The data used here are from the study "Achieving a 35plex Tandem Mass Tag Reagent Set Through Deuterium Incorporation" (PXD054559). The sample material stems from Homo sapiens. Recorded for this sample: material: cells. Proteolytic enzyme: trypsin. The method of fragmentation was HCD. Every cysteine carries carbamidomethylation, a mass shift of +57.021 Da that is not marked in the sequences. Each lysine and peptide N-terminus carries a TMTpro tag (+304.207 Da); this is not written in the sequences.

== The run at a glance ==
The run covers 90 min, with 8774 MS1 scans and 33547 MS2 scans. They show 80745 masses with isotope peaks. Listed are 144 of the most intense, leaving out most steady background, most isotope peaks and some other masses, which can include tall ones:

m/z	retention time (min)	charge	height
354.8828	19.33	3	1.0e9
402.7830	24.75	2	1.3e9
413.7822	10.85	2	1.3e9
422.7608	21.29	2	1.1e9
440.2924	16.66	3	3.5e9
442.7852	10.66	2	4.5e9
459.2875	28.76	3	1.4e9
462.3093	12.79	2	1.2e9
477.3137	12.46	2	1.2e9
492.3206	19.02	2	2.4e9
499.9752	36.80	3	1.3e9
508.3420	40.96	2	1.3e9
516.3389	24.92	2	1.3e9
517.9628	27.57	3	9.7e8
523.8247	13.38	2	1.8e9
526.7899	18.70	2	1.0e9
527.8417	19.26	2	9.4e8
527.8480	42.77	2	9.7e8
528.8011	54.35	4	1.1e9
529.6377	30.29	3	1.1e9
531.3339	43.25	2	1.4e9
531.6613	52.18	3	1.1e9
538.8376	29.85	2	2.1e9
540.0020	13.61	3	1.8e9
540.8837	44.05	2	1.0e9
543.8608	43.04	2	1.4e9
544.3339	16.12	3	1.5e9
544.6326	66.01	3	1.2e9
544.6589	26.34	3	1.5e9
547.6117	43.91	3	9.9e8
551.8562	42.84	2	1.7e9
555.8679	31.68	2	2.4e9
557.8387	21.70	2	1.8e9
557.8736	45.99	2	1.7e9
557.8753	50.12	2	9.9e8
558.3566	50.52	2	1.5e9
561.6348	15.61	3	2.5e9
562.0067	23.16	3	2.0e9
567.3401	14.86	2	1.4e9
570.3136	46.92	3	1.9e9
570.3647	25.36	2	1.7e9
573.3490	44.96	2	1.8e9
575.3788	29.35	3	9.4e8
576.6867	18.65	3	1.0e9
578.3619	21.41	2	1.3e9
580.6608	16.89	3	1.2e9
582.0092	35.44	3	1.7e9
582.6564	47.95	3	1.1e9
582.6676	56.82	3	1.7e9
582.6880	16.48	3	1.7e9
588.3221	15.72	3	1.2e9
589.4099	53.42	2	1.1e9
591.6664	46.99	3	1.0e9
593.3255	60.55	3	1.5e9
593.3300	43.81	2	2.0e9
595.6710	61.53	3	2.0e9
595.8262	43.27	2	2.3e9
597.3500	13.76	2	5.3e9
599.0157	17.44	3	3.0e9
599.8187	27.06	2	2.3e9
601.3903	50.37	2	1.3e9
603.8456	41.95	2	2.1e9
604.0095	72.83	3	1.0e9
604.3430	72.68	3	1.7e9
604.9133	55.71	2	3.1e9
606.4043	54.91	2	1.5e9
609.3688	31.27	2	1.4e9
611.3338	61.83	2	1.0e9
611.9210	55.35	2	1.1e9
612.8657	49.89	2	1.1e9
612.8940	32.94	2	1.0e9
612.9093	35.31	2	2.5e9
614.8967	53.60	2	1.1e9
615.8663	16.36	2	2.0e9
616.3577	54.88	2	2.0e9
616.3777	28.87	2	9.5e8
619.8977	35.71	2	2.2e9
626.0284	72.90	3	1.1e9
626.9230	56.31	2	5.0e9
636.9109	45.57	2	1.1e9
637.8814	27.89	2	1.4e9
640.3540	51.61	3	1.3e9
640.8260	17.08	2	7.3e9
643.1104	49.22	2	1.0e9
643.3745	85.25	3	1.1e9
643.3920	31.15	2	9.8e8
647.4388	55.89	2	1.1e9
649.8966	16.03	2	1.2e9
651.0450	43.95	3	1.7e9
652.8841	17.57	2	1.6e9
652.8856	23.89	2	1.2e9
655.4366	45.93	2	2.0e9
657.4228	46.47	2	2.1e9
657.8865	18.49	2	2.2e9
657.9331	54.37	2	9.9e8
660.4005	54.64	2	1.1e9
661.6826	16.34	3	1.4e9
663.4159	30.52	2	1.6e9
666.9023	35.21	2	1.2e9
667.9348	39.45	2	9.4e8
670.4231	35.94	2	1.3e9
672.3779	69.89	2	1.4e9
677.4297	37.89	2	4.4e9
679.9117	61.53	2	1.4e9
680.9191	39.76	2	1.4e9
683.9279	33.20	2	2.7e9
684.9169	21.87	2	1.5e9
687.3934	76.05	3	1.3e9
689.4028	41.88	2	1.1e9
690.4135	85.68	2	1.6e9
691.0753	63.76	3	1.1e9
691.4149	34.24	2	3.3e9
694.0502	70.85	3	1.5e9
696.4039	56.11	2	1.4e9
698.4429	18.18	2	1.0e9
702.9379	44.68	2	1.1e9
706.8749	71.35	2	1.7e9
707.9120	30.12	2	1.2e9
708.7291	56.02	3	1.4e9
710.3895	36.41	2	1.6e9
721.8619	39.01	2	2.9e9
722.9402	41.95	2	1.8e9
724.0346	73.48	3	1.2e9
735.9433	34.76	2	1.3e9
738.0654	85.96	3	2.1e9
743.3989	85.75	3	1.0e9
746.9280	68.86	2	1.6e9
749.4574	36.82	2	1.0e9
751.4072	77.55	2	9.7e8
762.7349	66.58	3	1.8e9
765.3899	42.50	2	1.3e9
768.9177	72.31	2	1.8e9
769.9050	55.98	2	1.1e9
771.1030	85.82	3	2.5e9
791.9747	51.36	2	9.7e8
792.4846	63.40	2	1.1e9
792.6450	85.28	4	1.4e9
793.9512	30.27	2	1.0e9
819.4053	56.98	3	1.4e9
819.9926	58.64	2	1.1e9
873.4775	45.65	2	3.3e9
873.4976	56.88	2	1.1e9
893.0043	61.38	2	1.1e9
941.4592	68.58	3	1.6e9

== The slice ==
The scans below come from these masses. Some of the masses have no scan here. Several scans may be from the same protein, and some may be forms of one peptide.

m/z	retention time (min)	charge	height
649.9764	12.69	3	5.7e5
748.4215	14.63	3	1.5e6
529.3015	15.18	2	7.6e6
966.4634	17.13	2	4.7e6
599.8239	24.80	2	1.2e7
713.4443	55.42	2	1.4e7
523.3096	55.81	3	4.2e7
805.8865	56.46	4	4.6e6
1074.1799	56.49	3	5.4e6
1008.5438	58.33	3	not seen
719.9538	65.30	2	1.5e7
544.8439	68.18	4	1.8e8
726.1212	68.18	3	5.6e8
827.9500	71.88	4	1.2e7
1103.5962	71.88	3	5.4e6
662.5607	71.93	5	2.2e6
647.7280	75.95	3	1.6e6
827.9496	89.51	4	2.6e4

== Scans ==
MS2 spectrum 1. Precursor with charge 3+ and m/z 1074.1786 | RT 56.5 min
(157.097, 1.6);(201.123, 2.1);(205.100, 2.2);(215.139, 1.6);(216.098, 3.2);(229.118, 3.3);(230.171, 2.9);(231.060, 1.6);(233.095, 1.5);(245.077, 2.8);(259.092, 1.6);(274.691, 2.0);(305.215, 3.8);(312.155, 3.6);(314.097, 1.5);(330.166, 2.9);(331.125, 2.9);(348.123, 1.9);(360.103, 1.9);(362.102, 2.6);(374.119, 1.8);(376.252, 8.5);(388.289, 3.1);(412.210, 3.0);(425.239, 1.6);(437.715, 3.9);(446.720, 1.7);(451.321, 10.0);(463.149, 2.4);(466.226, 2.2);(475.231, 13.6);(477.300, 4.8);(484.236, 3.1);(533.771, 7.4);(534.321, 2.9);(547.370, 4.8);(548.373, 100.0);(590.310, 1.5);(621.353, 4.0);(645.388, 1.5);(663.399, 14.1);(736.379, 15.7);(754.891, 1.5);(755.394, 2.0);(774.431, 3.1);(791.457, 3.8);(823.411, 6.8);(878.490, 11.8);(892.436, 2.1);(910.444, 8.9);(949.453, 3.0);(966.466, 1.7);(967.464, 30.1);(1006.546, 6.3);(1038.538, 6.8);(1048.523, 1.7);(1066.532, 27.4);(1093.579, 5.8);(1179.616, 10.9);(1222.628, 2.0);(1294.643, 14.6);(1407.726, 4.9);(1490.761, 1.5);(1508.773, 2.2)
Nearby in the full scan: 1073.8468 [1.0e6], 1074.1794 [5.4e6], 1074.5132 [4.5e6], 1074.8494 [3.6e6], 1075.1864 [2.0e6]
Interpreted peaks: {"int GV": 157.10, "int ID-CO": 201.12, "int TM-CO": 205.10, "int LT": 215.14, "int SQ": 216.10, "int ID": 229.12, "int DD": 231.06, "int TM": 233.10, "int DE": 245.08, "int EE": 259.09, "y2^2+": 274.69, "intact tag": 305.22, "int DLT-H2O": 312.16, "int DLT": 330.17, "int SQD": 331.13, "int TMD": 348.12, "int DDE": 360.10, "int MDD": 362.10, "int DEE": 374.12, "b1": 376.25, "y1": 451.32, "int TMDD": 463.15, "b2": 477.30, "b3": 534.32, "y2": 548.37, "b4": 621.35, "y3-H2O": 645.39, "y3": 663.40, "b5": 736.38, "y4-NH3": 774.43, "y4": 791.46, "b6": 823.41, "y5": 878.49, "b7-H2O": 892.44, "b7": 910.44, "b8-H2O": 949.45, "b8": 967.46, "y7": 1006.55, "a9": 1038.54, "b9-H2O": 1048.52, "b9": 1066.53, "y8": 1093.58, "b10": 1179.62, "y9": 1222.63, "b11": 1294.64, "b12": 1407.73, "b13-H2O": 1490.76, "b13": 1508.77}
First choice: ATGSDSSGVIDLTMDDEESGASQDPK
Estimated confidence: 99%

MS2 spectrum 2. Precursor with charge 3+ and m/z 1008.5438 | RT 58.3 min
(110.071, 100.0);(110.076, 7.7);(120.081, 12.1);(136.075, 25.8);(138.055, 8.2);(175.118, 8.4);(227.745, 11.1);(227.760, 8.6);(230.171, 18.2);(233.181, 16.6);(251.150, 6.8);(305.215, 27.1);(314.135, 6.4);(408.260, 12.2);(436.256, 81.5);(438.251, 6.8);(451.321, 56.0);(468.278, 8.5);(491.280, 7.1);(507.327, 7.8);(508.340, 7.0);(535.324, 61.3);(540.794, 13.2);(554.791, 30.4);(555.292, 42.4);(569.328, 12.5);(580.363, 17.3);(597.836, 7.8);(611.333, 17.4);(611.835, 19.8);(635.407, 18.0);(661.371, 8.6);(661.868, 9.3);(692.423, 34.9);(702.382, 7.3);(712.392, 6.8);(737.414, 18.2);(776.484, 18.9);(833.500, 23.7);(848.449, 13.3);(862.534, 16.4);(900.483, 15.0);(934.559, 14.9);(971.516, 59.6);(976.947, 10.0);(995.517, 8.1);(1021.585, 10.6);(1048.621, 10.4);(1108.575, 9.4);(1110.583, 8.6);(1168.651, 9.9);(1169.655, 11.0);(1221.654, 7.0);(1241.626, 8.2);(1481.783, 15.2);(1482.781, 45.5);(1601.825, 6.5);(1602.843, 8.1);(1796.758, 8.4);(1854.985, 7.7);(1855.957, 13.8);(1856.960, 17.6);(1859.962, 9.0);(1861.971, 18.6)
Interpreted peaks: {"immonium H": 110.07, "immonium Y": 136.08, "intact tag": 305.22, "y1": 451.32, "b1": 468.28, "b7^2+": 554.79, "b7^2+ isotope": 555.29, "b2": 569.33, "b8^2+": 611.33, "b8^2+ isotope": 611.84, "y3": 635.41, "y4": 692.42, "b10-H2O^2+": 702.38, "b4": 737.41, "y6": 862.53, "b5": 900.48, "b6": 971.52, "b7": 1108.58, "b8": 1221.65, "y15": 1601.83}
First choice: YTPAYAHLVTPAEEGAGGAGLGPSK isolated at M+1
Estimated confidence: 99%

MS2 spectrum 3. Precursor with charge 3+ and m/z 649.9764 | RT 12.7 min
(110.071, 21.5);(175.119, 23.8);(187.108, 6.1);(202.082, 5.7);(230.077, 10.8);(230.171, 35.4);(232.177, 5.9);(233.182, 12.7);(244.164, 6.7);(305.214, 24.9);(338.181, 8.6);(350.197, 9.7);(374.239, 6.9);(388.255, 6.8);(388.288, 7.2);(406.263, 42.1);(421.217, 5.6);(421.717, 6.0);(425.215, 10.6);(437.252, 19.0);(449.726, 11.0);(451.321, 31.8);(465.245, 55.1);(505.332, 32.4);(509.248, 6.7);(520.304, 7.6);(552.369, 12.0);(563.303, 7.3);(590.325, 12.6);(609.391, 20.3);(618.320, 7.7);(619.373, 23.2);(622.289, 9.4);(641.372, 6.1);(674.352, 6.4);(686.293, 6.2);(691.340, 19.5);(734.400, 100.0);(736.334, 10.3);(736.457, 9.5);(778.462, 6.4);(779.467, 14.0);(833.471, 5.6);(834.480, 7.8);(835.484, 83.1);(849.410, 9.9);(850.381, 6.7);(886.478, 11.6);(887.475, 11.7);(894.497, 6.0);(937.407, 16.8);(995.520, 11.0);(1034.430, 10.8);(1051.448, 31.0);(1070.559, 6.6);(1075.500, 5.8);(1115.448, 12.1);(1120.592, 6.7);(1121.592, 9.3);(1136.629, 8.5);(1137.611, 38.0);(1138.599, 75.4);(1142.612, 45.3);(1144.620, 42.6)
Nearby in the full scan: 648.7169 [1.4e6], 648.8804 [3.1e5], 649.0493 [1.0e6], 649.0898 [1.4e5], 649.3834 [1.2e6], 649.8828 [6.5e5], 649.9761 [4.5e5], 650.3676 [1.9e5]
Interpreted peaks: {"y1": 175.12, "intact tag": 305.21, "y2": 338.18, "b1": 406.26, "y3": 425.22, "b2": 505.33, "b3": 619.37, "y5": 686.29, "b4": 734.40, "y6-CH4SO": 736.33, "b5": 833.47, "y7-CH4SO": 850.38, "y8-CH4SO": 937.41, "y9-CH4SO": 1051.45, "y9": 1115.45}
First choice: TVNDVNSNNNM[+15.9949]SYR
Estimated confidence: 99%

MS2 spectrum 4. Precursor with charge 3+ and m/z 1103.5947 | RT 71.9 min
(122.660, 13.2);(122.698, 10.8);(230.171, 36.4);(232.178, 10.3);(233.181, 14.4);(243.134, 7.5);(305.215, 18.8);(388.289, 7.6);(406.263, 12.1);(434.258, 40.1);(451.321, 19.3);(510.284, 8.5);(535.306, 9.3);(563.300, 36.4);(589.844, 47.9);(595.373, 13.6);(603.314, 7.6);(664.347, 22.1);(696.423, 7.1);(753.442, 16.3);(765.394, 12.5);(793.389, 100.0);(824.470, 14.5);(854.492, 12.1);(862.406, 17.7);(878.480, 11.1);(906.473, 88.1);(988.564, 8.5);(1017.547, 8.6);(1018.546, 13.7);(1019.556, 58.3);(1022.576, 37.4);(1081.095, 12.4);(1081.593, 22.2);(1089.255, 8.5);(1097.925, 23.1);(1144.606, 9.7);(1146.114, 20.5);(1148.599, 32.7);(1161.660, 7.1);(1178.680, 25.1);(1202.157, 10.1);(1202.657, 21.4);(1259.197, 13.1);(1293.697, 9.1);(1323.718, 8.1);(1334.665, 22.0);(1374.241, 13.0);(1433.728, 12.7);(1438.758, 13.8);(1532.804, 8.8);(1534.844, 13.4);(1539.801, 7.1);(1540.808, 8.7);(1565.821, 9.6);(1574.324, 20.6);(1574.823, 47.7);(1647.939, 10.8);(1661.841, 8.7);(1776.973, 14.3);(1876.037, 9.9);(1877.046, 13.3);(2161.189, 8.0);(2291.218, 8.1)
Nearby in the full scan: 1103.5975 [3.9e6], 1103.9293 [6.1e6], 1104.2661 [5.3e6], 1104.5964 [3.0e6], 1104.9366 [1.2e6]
Interpreted peaks: {"int EI": 243.13, "intact tag": 305.22, "a1": 406.26, "b1": 434.26, "y1": 451.32, "a2": 535.31, "b2": 563.30, "y9^2+": 589.84, "y3": 595.37, "b3": 664.35, "y4": 696.42, "y5": 753.44, "a4": 765.39, "b4": 793.39, "y13^2+": 824.47, "y6": 854.49, "a5": 878.48, "b5": 906.47, "b6": 1019.56, "y8": 1022.58, "y18^2+": 1081.10, "y18^2+ isotope": 1081.59, "precursor-NH3^3+": 1097.93, "b7": 1148.60, "y9-NH3": 1161.66, "y9": 1178.68, "y20^2+": 1202.16, "y20^2+ isotope": 1202.66, "y10": 1293.70, "b9": 1334.67, "b10": 1433.73, "b11": 1532.80, "y12": 1534.84, "y13": 1647.94, "b12": 1661.84, "y14": 1776.97, "y15": 1876.04, "y15 isotope": 1877.05, "y18": 2161.19}
First choice: EETEIIEGEVVEIQIDRPATGTGSK
Estimated confidence: 99%

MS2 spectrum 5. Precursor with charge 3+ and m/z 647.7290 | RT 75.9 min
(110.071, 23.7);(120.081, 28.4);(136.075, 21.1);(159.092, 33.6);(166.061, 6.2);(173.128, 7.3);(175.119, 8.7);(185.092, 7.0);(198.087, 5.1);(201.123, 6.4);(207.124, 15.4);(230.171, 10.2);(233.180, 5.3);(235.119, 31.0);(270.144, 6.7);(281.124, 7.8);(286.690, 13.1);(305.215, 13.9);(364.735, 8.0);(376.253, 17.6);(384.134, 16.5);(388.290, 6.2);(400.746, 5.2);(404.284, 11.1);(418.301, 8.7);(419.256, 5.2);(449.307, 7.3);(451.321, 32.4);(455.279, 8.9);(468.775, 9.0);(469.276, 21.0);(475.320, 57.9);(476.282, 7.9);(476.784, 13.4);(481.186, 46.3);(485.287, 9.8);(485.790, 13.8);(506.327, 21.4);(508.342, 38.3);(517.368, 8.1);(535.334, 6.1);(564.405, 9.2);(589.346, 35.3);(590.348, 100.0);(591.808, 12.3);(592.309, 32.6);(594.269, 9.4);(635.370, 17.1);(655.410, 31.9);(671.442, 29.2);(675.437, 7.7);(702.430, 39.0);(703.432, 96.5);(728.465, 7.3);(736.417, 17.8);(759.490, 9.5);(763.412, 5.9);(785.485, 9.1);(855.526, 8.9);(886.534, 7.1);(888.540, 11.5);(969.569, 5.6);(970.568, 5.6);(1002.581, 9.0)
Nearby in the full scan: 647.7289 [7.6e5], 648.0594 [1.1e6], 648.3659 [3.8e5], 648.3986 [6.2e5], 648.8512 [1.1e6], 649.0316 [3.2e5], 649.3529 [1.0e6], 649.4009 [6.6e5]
Interpreted peaks: {"immonium F": 120.08, "intact tag": 305.22, "b1": 376.25, "y1": 451.32, "b2": 475.32, "y2": 508.34, "y3": 655.41, "b4": 671.44, "b5": 728.47, "b6": 785.49, "y5": 855.53, "b7": 886.53, "b8-H2O": 969.57, "b8-H2O isotope": 970.57}
First choice: AVPVGGTTVSLFGK
Estimated confidence: 99%

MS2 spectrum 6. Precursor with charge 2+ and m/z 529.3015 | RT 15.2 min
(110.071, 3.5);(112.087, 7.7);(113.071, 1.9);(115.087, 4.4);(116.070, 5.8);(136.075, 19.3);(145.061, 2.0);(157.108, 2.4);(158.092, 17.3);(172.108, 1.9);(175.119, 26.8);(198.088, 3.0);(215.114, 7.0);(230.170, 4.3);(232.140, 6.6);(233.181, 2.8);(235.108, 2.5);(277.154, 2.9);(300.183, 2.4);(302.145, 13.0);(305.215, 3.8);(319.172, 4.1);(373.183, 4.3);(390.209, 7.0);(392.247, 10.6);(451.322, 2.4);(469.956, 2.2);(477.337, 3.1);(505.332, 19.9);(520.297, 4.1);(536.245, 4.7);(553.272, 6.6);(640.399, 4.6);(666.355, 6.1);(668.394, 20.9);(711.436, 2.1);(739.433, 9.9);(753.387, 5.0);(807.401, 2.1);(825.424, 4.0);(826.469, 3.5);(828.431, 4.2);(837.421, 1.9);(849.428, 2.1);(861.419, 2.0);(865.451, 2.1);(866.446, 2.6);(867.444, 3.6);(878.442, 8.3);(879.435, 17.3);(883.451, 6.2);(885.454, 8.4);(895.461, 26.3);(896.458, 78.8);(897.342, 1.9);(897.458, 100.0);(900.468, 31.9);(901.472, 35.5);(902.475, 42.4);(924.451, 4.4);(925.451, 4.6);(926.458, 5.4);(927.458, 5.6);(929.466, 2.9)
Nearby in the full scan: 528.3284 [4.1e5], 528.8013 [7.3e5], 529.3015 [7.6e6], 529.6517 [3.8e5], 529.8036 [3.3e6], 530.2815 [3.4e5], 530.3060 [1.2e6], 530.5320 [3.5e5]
Interpreted peaks: {"immonium R-NH3": 112.09, "immonium Y": 136.08, "y1-H2O": 157.11, "y1-NH3": 158.09, "y1": 175.12, "y2-NH3": 215.11, "y2": 232.14, "y3-NH3": 302.15, "intact tag": 305.22, "y3": 319.17, "y4-NH3": 373.18, "y4": 390.21, "b1": 392.25, "a2": 477.34, "b2": 505.33, "precursor-H2O^2+": 520.30, "y5-NH3": 536.25, "y5": 553.27, "a3": 640.40, "y6": 666.36, "b3": 668.39, "a4": 711.44, "b4": 739.43, "b5": 826.47}
First choice: SLYASGR
Estimated confidence: 99%

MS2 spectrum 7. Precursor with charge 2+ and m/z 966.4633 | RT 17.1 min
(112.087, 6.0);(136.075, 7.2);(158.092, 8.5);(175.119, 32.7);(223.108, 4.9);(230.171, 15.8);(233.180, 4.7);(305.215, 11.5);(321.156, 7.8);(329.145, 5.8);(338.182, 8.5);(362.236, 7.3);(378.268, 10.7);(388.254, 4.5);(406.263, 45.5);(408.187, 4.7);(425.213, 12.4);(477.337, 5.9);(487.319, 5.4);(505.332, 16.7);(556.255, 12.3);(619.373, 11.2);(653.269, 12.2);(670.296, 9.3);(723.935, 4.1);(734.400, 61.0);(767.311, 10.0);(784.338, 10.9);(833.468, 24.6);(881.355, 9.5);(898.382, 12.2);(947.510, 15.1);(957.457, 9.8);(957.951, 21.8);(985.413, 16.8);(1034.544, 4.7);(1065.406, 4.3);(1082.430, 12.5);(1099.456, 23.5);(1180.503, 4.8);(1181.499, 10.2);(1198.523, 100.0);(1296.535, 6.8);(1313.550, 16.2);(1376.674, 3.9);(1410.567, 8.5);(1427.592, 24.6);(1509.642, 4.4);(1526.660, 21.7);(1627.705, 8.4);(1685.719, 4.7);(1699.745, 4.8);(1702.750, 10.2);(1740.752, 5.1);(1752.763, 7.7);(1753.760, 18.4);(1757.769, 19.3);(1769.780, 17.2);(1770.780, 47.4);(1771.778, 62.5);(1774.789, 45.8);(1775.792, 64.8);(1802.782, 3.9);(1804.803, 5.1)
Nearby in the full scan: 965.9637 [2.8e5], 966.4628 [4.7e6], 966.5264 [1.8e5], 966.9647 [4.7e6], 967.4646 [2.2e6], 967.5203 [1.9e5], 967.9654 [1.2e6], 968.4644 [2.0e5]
Compared with scan 3, the neutral mass is about 16.00 Da lighter. Recurring here: scan 3's b1, b2, b3, b4, b5, y1, y2 and y3. Shifted by that mass: scan 3's y5 to 670.30, y9 to 1099.46.
Interpreted peaks: {"immonium R-NH3": 112.09, "immonium Y": 136.08, "y1-NH3": 158.09, "y1": 175.12, "intact tag": 305.22, "y2-NH3": 321.16, "int VND": 329.15, "y2": 338.18, "a1": 378.27, "b1": 406.26, "y3-NH3": 408.19, "y3": 425.21, "a2": 477.34, "b2-H2O": 487.32, "b2": 505.33, "y4": 556.26, "b3": 619.37, "y5-NH3": 653.27, "y5": 670.30, "b4": 734.40, "y6-NH3": 767.31, "y6": 784.34, "b5": 833.47, "y7-NH3": 881.36, "y7": 898.38, "b6": 947.51, "precursor-H2O^2+": 957.46, "precursor-NH3^2+": 957.95, "y8": 985.41, "b7": 1034.54, "y9-NH3": 1082.43, "y9": 1099.46, "y10-NH3": 1181.50, "y10": 1198.52, "y11-NH3": 1296.54, "y11": 1313.55, "b10": 1376.67, "y12-NH3": 1410.57, "y12": 1427.59, "y13-NH3": 1509.64, "y13": 1526.66}
First choice: TVNDVNSNNNMSYR
Estimated confidence: 99%

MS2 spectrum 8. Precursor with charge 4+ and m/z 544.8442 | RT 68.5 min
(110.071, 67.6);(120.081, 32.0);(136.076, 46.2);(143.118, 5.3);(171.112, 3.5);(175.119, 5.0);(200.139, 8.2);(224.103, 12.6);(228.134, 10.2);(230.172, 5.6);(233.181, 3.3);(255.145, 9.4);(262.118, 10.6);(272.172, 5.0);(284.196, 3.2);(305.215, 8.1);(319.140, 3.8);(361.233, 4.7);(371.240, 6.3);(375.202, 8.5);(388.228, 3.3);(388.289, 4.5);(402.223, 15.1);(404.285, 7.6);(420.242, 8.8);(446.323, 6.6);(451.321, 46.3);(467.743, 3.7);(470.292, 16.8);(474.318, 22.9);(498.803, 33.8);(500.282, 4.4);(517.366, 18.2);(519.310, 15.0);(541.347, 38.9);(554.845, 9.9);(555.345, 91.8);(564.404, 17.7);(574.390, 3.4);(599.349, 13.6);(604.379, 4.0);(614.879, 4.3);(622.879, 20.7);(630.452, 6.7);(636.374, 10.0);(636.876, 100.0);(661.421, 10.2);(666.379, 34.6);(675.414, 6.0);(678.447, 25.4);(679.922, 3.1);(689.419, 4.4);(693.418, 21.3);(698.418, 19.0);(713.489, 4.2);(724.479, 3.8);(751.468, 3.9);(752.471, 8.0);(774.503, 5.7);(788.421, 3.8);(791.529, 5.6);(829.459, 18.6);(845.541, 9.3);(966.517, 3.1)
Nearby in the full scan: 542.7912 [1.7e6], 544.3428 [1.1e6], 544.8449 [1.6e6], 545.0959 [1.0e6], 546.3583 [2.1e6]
Interpreted peaks: {"immonium Y": 136.08, "int GI-CO": 143.12, "int GI": 171.11, "int IN-CO": 200.14, "int IN": 228.13, "intact tag": 305.22, "y1": 451.32, "b3^2+": 470.29, "b4^2+": 498.80, "b5^2+": 555.35, "y2": 564.40, "b6^2+": 636.88, "y3-NH3": 661.42, "y3": 678.45, "b7^2+": 693.42, "y4-NH3": 774.50, "y4": 791.53}
First choice: KSDGIYIINLK
Estimated confidence: 99%

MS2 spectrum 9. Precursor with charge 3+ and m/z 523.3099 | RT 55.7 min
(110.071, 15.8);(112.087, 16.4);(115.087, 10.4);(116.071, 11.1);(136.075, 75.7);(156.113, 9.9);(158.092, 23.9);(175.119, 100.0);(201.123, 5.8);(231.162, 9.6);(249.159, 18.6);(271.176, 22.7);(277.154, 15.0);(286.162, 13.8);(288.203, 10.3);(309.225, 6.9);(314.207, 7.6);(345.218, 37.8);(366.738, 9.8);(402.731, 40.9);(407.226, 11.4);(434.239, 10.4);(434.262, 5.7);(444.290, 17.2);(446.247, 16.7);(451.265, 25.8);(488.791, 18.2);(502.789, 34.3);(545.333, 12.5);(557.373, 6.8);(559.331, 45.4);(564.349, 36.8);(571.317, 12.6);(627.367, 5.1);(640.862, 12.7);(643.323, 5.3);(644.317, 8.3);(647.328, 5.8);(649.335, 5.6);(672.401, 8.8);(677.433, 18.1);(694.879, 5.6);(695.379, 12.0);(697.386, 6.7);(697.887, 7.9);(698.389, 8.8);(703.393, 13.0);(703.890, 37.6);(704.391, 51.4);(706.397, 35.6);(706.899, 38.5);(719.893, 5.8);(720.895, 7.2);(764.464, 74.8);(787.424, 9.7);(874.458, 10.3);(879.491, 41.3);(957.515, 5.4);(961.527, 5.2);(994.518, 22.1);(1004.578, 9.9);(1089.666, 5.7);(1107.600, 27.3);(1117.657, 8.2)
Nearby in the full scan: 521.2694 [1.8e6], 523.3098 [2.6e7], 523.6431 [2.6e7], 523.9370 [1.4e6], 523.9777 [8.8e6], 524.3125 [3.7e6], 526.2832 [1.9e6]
Interpreted peaks: {"immonium R-NH3": 112.09, "immonium Y": 136.08, "y1-NH3": 158.09, "y1": 175.12, "int SL": 201.12, "b1^2+": 231.16, "int LY-CO": 249.16, "y2-NH3": 271.18, "int LY": 277.15, "y2": 288.20, "int SLL": 314.21, "b3^2+": 345.22, "b4^2+": 402.73, "y3-NH3": 434.24, "b5^2+": 446.25, "y3": 451.27, "b6^2+": 502.79, "b2-NH3": 557.37, "b7^2+": 559.33, "y4": 564.35, "b8^2+": 640.86, "b3-NH3": 672.40, "y5": 677.43, "y6": 764.46, "b4-NH3": 787.42, "b5-NH3": 874.46, "y7": 879.49, "y8": 994.52, "b6": 1004.58, "y9": 1107.60, "b7": 1117.66}
First choice: RLDDSLLYLR
Estimated confidence: 99%

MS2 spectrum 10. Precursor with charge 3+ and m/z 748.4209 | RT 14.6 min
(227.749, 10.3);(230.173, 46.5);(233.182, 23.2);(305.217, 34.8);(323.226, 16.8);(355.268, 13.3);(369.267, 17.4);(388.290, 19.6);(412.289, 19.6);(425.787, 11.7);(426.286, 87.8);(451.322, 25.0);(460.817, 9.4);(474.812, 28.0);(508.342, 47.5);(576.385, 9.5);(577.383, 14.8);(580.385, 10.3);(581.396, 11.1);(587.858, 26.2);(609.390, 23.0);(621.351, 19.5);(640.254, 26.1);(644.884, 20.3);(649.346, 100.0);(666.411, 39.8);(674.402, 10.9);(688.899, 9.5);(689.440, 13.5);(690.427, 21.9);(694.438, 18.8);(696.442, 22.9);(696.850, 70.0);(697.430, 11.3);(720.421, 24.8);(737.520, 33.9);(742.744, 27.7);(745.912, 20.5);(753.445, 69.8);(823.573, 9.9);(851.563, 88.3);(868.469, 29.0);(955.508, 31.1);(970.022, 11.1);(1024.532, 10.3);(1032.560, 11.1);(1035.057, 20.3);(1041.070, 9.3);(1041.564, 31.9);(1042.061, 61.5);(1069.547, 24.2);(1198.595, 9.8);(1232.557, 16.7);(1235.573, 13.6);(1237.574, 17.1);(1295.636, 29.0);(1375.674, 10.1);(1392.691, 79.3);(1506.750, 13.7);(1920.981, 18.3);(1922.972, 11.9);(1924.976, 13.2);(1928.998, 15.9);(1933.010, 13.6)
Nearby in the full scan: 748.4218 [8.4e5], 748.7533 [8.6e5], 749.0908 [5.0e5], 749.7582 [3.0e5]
Interpreted peaks: {"intact tag": 305.22, "b1^2+": 369.27, "b2^2+": 426.29, "y1": 451.32, "b3^2+": 474.81, "y2": 508.34, "b5^2+": 587.86, "y3": 609.39, "b6^2+": 644.88, "y4": 666.41, "y11^2+": 696.85, "b1": 737.52, "precursor-NH3^3+": 742.74, "b8^2+": 745.91, "y5": 753.45, "a2": 823.57, "b2": 851.56, "y6": 868.47, "y7": 955.51, "y8": 1069.55, "y9": 1198.60, "y10": 1295.64, "y11-NH3": 1375.67, "y11": 1392.69, "y12": 1506.75}
First choice: KNPPENSDSGTGK
Estimated confidence: 99%

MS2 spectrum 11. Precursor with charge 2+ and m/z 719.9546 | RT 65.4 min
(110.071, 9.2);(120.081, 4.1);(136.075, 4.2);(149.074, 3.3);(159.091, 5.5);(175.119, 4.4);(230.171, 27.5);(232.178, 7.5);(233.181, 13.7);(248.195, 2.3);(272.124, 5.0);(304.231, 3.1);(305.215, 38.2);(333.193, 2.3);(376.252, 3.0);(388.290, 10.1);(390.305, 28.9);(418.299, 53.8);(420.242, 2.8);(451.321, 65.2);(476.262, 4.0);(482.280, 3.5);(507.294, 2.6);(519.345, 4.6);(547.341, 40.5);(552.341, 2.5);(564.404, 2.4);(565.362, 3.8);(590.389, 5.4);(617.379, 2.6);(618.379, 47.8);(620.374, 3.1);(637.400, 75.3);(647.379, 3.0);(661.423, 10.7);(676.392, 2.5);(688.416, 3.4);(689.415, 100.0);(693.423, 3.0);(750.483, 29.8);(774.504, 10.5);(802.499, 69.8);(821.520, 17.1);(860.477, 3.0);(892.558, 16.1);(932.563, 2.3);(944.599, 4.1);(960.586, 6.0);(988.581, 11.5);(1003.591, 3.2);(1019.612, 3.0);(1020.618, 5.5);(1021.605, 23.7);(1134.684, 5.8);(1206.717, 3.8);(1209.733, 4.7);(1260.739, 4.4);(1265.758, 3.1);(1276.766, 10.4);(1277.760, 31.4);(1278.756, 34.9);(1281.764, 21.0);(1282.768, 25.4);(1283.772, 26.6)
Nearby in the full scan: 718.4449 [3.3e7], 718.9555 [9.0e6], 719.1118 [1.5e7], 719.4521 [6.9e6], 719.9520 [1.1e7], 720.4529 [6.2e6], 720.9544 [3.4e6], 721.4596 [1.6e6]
Interpreted peaks: {"immonium W": 159.09, "int EAA": 272.12, "intact tag": 305.22, "a1": 390.31, "b1": 418.30, "y1": 451.32, "a2": 519.35, "b2": 547.34, "a3": 590.39, "b3": 618.38, "y2-NH3": 620.37, "y2": 637.40, "a4": 661.42, "b4": 689.42, "y3": 750.48, "a5": 774.50, "b5": 802.50, "y4": 821.52, "y5": 892.56, "a6": 960.59, "b6": 988.58, "y6-H2O": 1003.59, "y6": 1021.61}
First choice: IEAAIWK
Estimated confidence: 90%

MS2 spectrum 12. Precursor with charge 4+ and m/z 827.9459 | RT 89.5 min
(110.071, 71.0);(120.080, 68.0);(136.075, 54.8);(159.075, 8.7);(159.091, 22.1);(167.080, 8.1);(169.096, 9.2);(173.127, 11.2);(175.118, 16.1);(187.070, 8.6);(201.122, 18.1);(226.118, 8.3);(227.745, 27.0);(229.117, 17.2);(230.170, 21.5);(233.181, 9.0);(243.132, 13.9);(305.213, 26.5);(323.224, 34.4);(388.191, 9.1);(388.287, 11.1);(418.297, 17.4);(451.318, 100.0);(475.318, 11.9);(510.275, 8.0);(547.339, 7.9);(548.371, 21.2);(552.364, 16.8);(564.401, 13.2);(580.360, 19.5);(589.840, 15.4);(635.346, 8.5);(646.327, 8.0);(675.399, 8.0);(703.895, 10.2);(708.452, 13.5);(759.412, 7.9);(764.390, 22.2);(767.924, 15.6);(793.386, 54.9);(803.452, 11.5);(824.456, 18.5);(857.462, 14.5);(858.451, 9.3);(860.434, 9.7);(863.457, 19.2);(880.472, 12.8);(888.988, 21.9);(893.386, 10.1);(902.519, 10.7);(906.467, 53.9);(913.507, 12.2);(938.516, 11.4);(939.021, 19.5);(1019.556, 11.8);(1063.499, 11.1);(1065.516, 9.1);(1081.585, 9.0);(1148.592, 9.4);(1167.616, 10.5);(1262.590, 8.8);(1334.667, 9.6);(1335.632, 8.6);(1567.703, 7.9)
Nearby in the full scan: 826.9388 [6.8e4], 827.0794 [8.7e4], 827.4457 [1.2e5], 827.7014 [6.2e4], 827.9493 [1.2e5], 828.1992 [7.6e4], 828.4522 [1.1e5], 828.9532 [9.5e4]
The same neutral mass as scan 4, at another charge, but 18 min later. Shared peaks include scan 4's b4, b5, b6, b7, b9, y1 and y9^2+.
Interpreted peaks: {"intact tag": 305.21, "y1": 451.32, "y9^2+": 589.84, "b3-H2O": 646.33, "y11^2+": 703.90, "y12-NH3^2+": 759.41, "y12^2+": 767.92, "b4": 793.39, "y14-NH3^2+": 880.47, "y14^2+": 888.99, "b5": 906.47, "y15^2+": 938.52, "y15^2+ isotope": 939.02, "b6": 1019.56, "b7": 1148.59, "b9": 1334.67}
First choice: EETEIIEGEVVEIQIDRPATGTGSK
Estimated confidence: 99%

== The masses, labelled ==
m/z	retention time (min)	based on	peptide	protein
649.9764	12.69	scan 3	TVNDVNSNNNM[+15.9949]SYR	ATF7IP
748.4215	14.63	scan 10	KNPPENSDSGTGK	EIF5
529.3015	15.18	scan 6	SLYASGR	ACTG1 (or a close relative)
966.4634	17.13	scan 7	TVNDVNSNNNMSYR	ATF7IP
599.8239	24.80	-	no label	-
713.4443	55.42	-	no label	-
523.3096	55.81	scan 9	RLDDSLLYLR	MRPL19
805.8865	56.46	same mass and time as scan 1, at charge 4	ATGSDSSGVIDLTMDDEESGASQDPK	ATF7IP
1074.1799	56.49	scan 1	ATGSDSSGVIDLTMDDEESGASQDPK	ATF7IP
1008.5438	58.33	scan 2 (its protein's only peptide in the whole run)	YTPAYAHLVTPAEEGAGGAGLGPSK isolated at M+1	PEX5 (rests on one peptide)
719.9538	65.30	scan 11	IEAAIWK	MRPL19
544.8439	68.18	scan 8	KSDGIYIINLK	RPSA (or a close relative)
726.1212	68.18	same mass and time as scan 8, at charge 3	KSDGIYIINLK	RPSA (or a close relative)
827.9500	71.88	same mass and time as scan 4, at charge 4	EETEIIEGEVVEIQIDRPATGTGSK	RUVBL2
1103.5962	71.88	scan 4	EETEIIEGEVVEIQIDRPATGTGSK	RUVBL2
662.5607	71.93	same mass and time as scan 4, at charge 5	EETEIIEGEVVEIQIDRPATGTGSK	RUVBL2
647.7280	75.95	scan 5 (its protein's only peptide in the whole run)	AVPVGGTTVSLFGK	PIK3C3 (rests on one peptide)
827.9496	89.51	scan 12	EETEIIEGEVVEIQIDRPATGTGSK	RUVBL2

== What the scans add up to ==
- Scans 1, 3 and 7: 2 peptides of Activating transcription factor 7-interacting protein 1 (ATF7IP, Q6VMQ6). These scans cover residues 677-690 and 958-983 of its 1270 residues.
- Scans 9 and 11: 2 peptides of Large ribosomal subunit protein bL19m (MRPL19, P49406). These scans cover residues 182-191 and 278-284 of its 292 residues.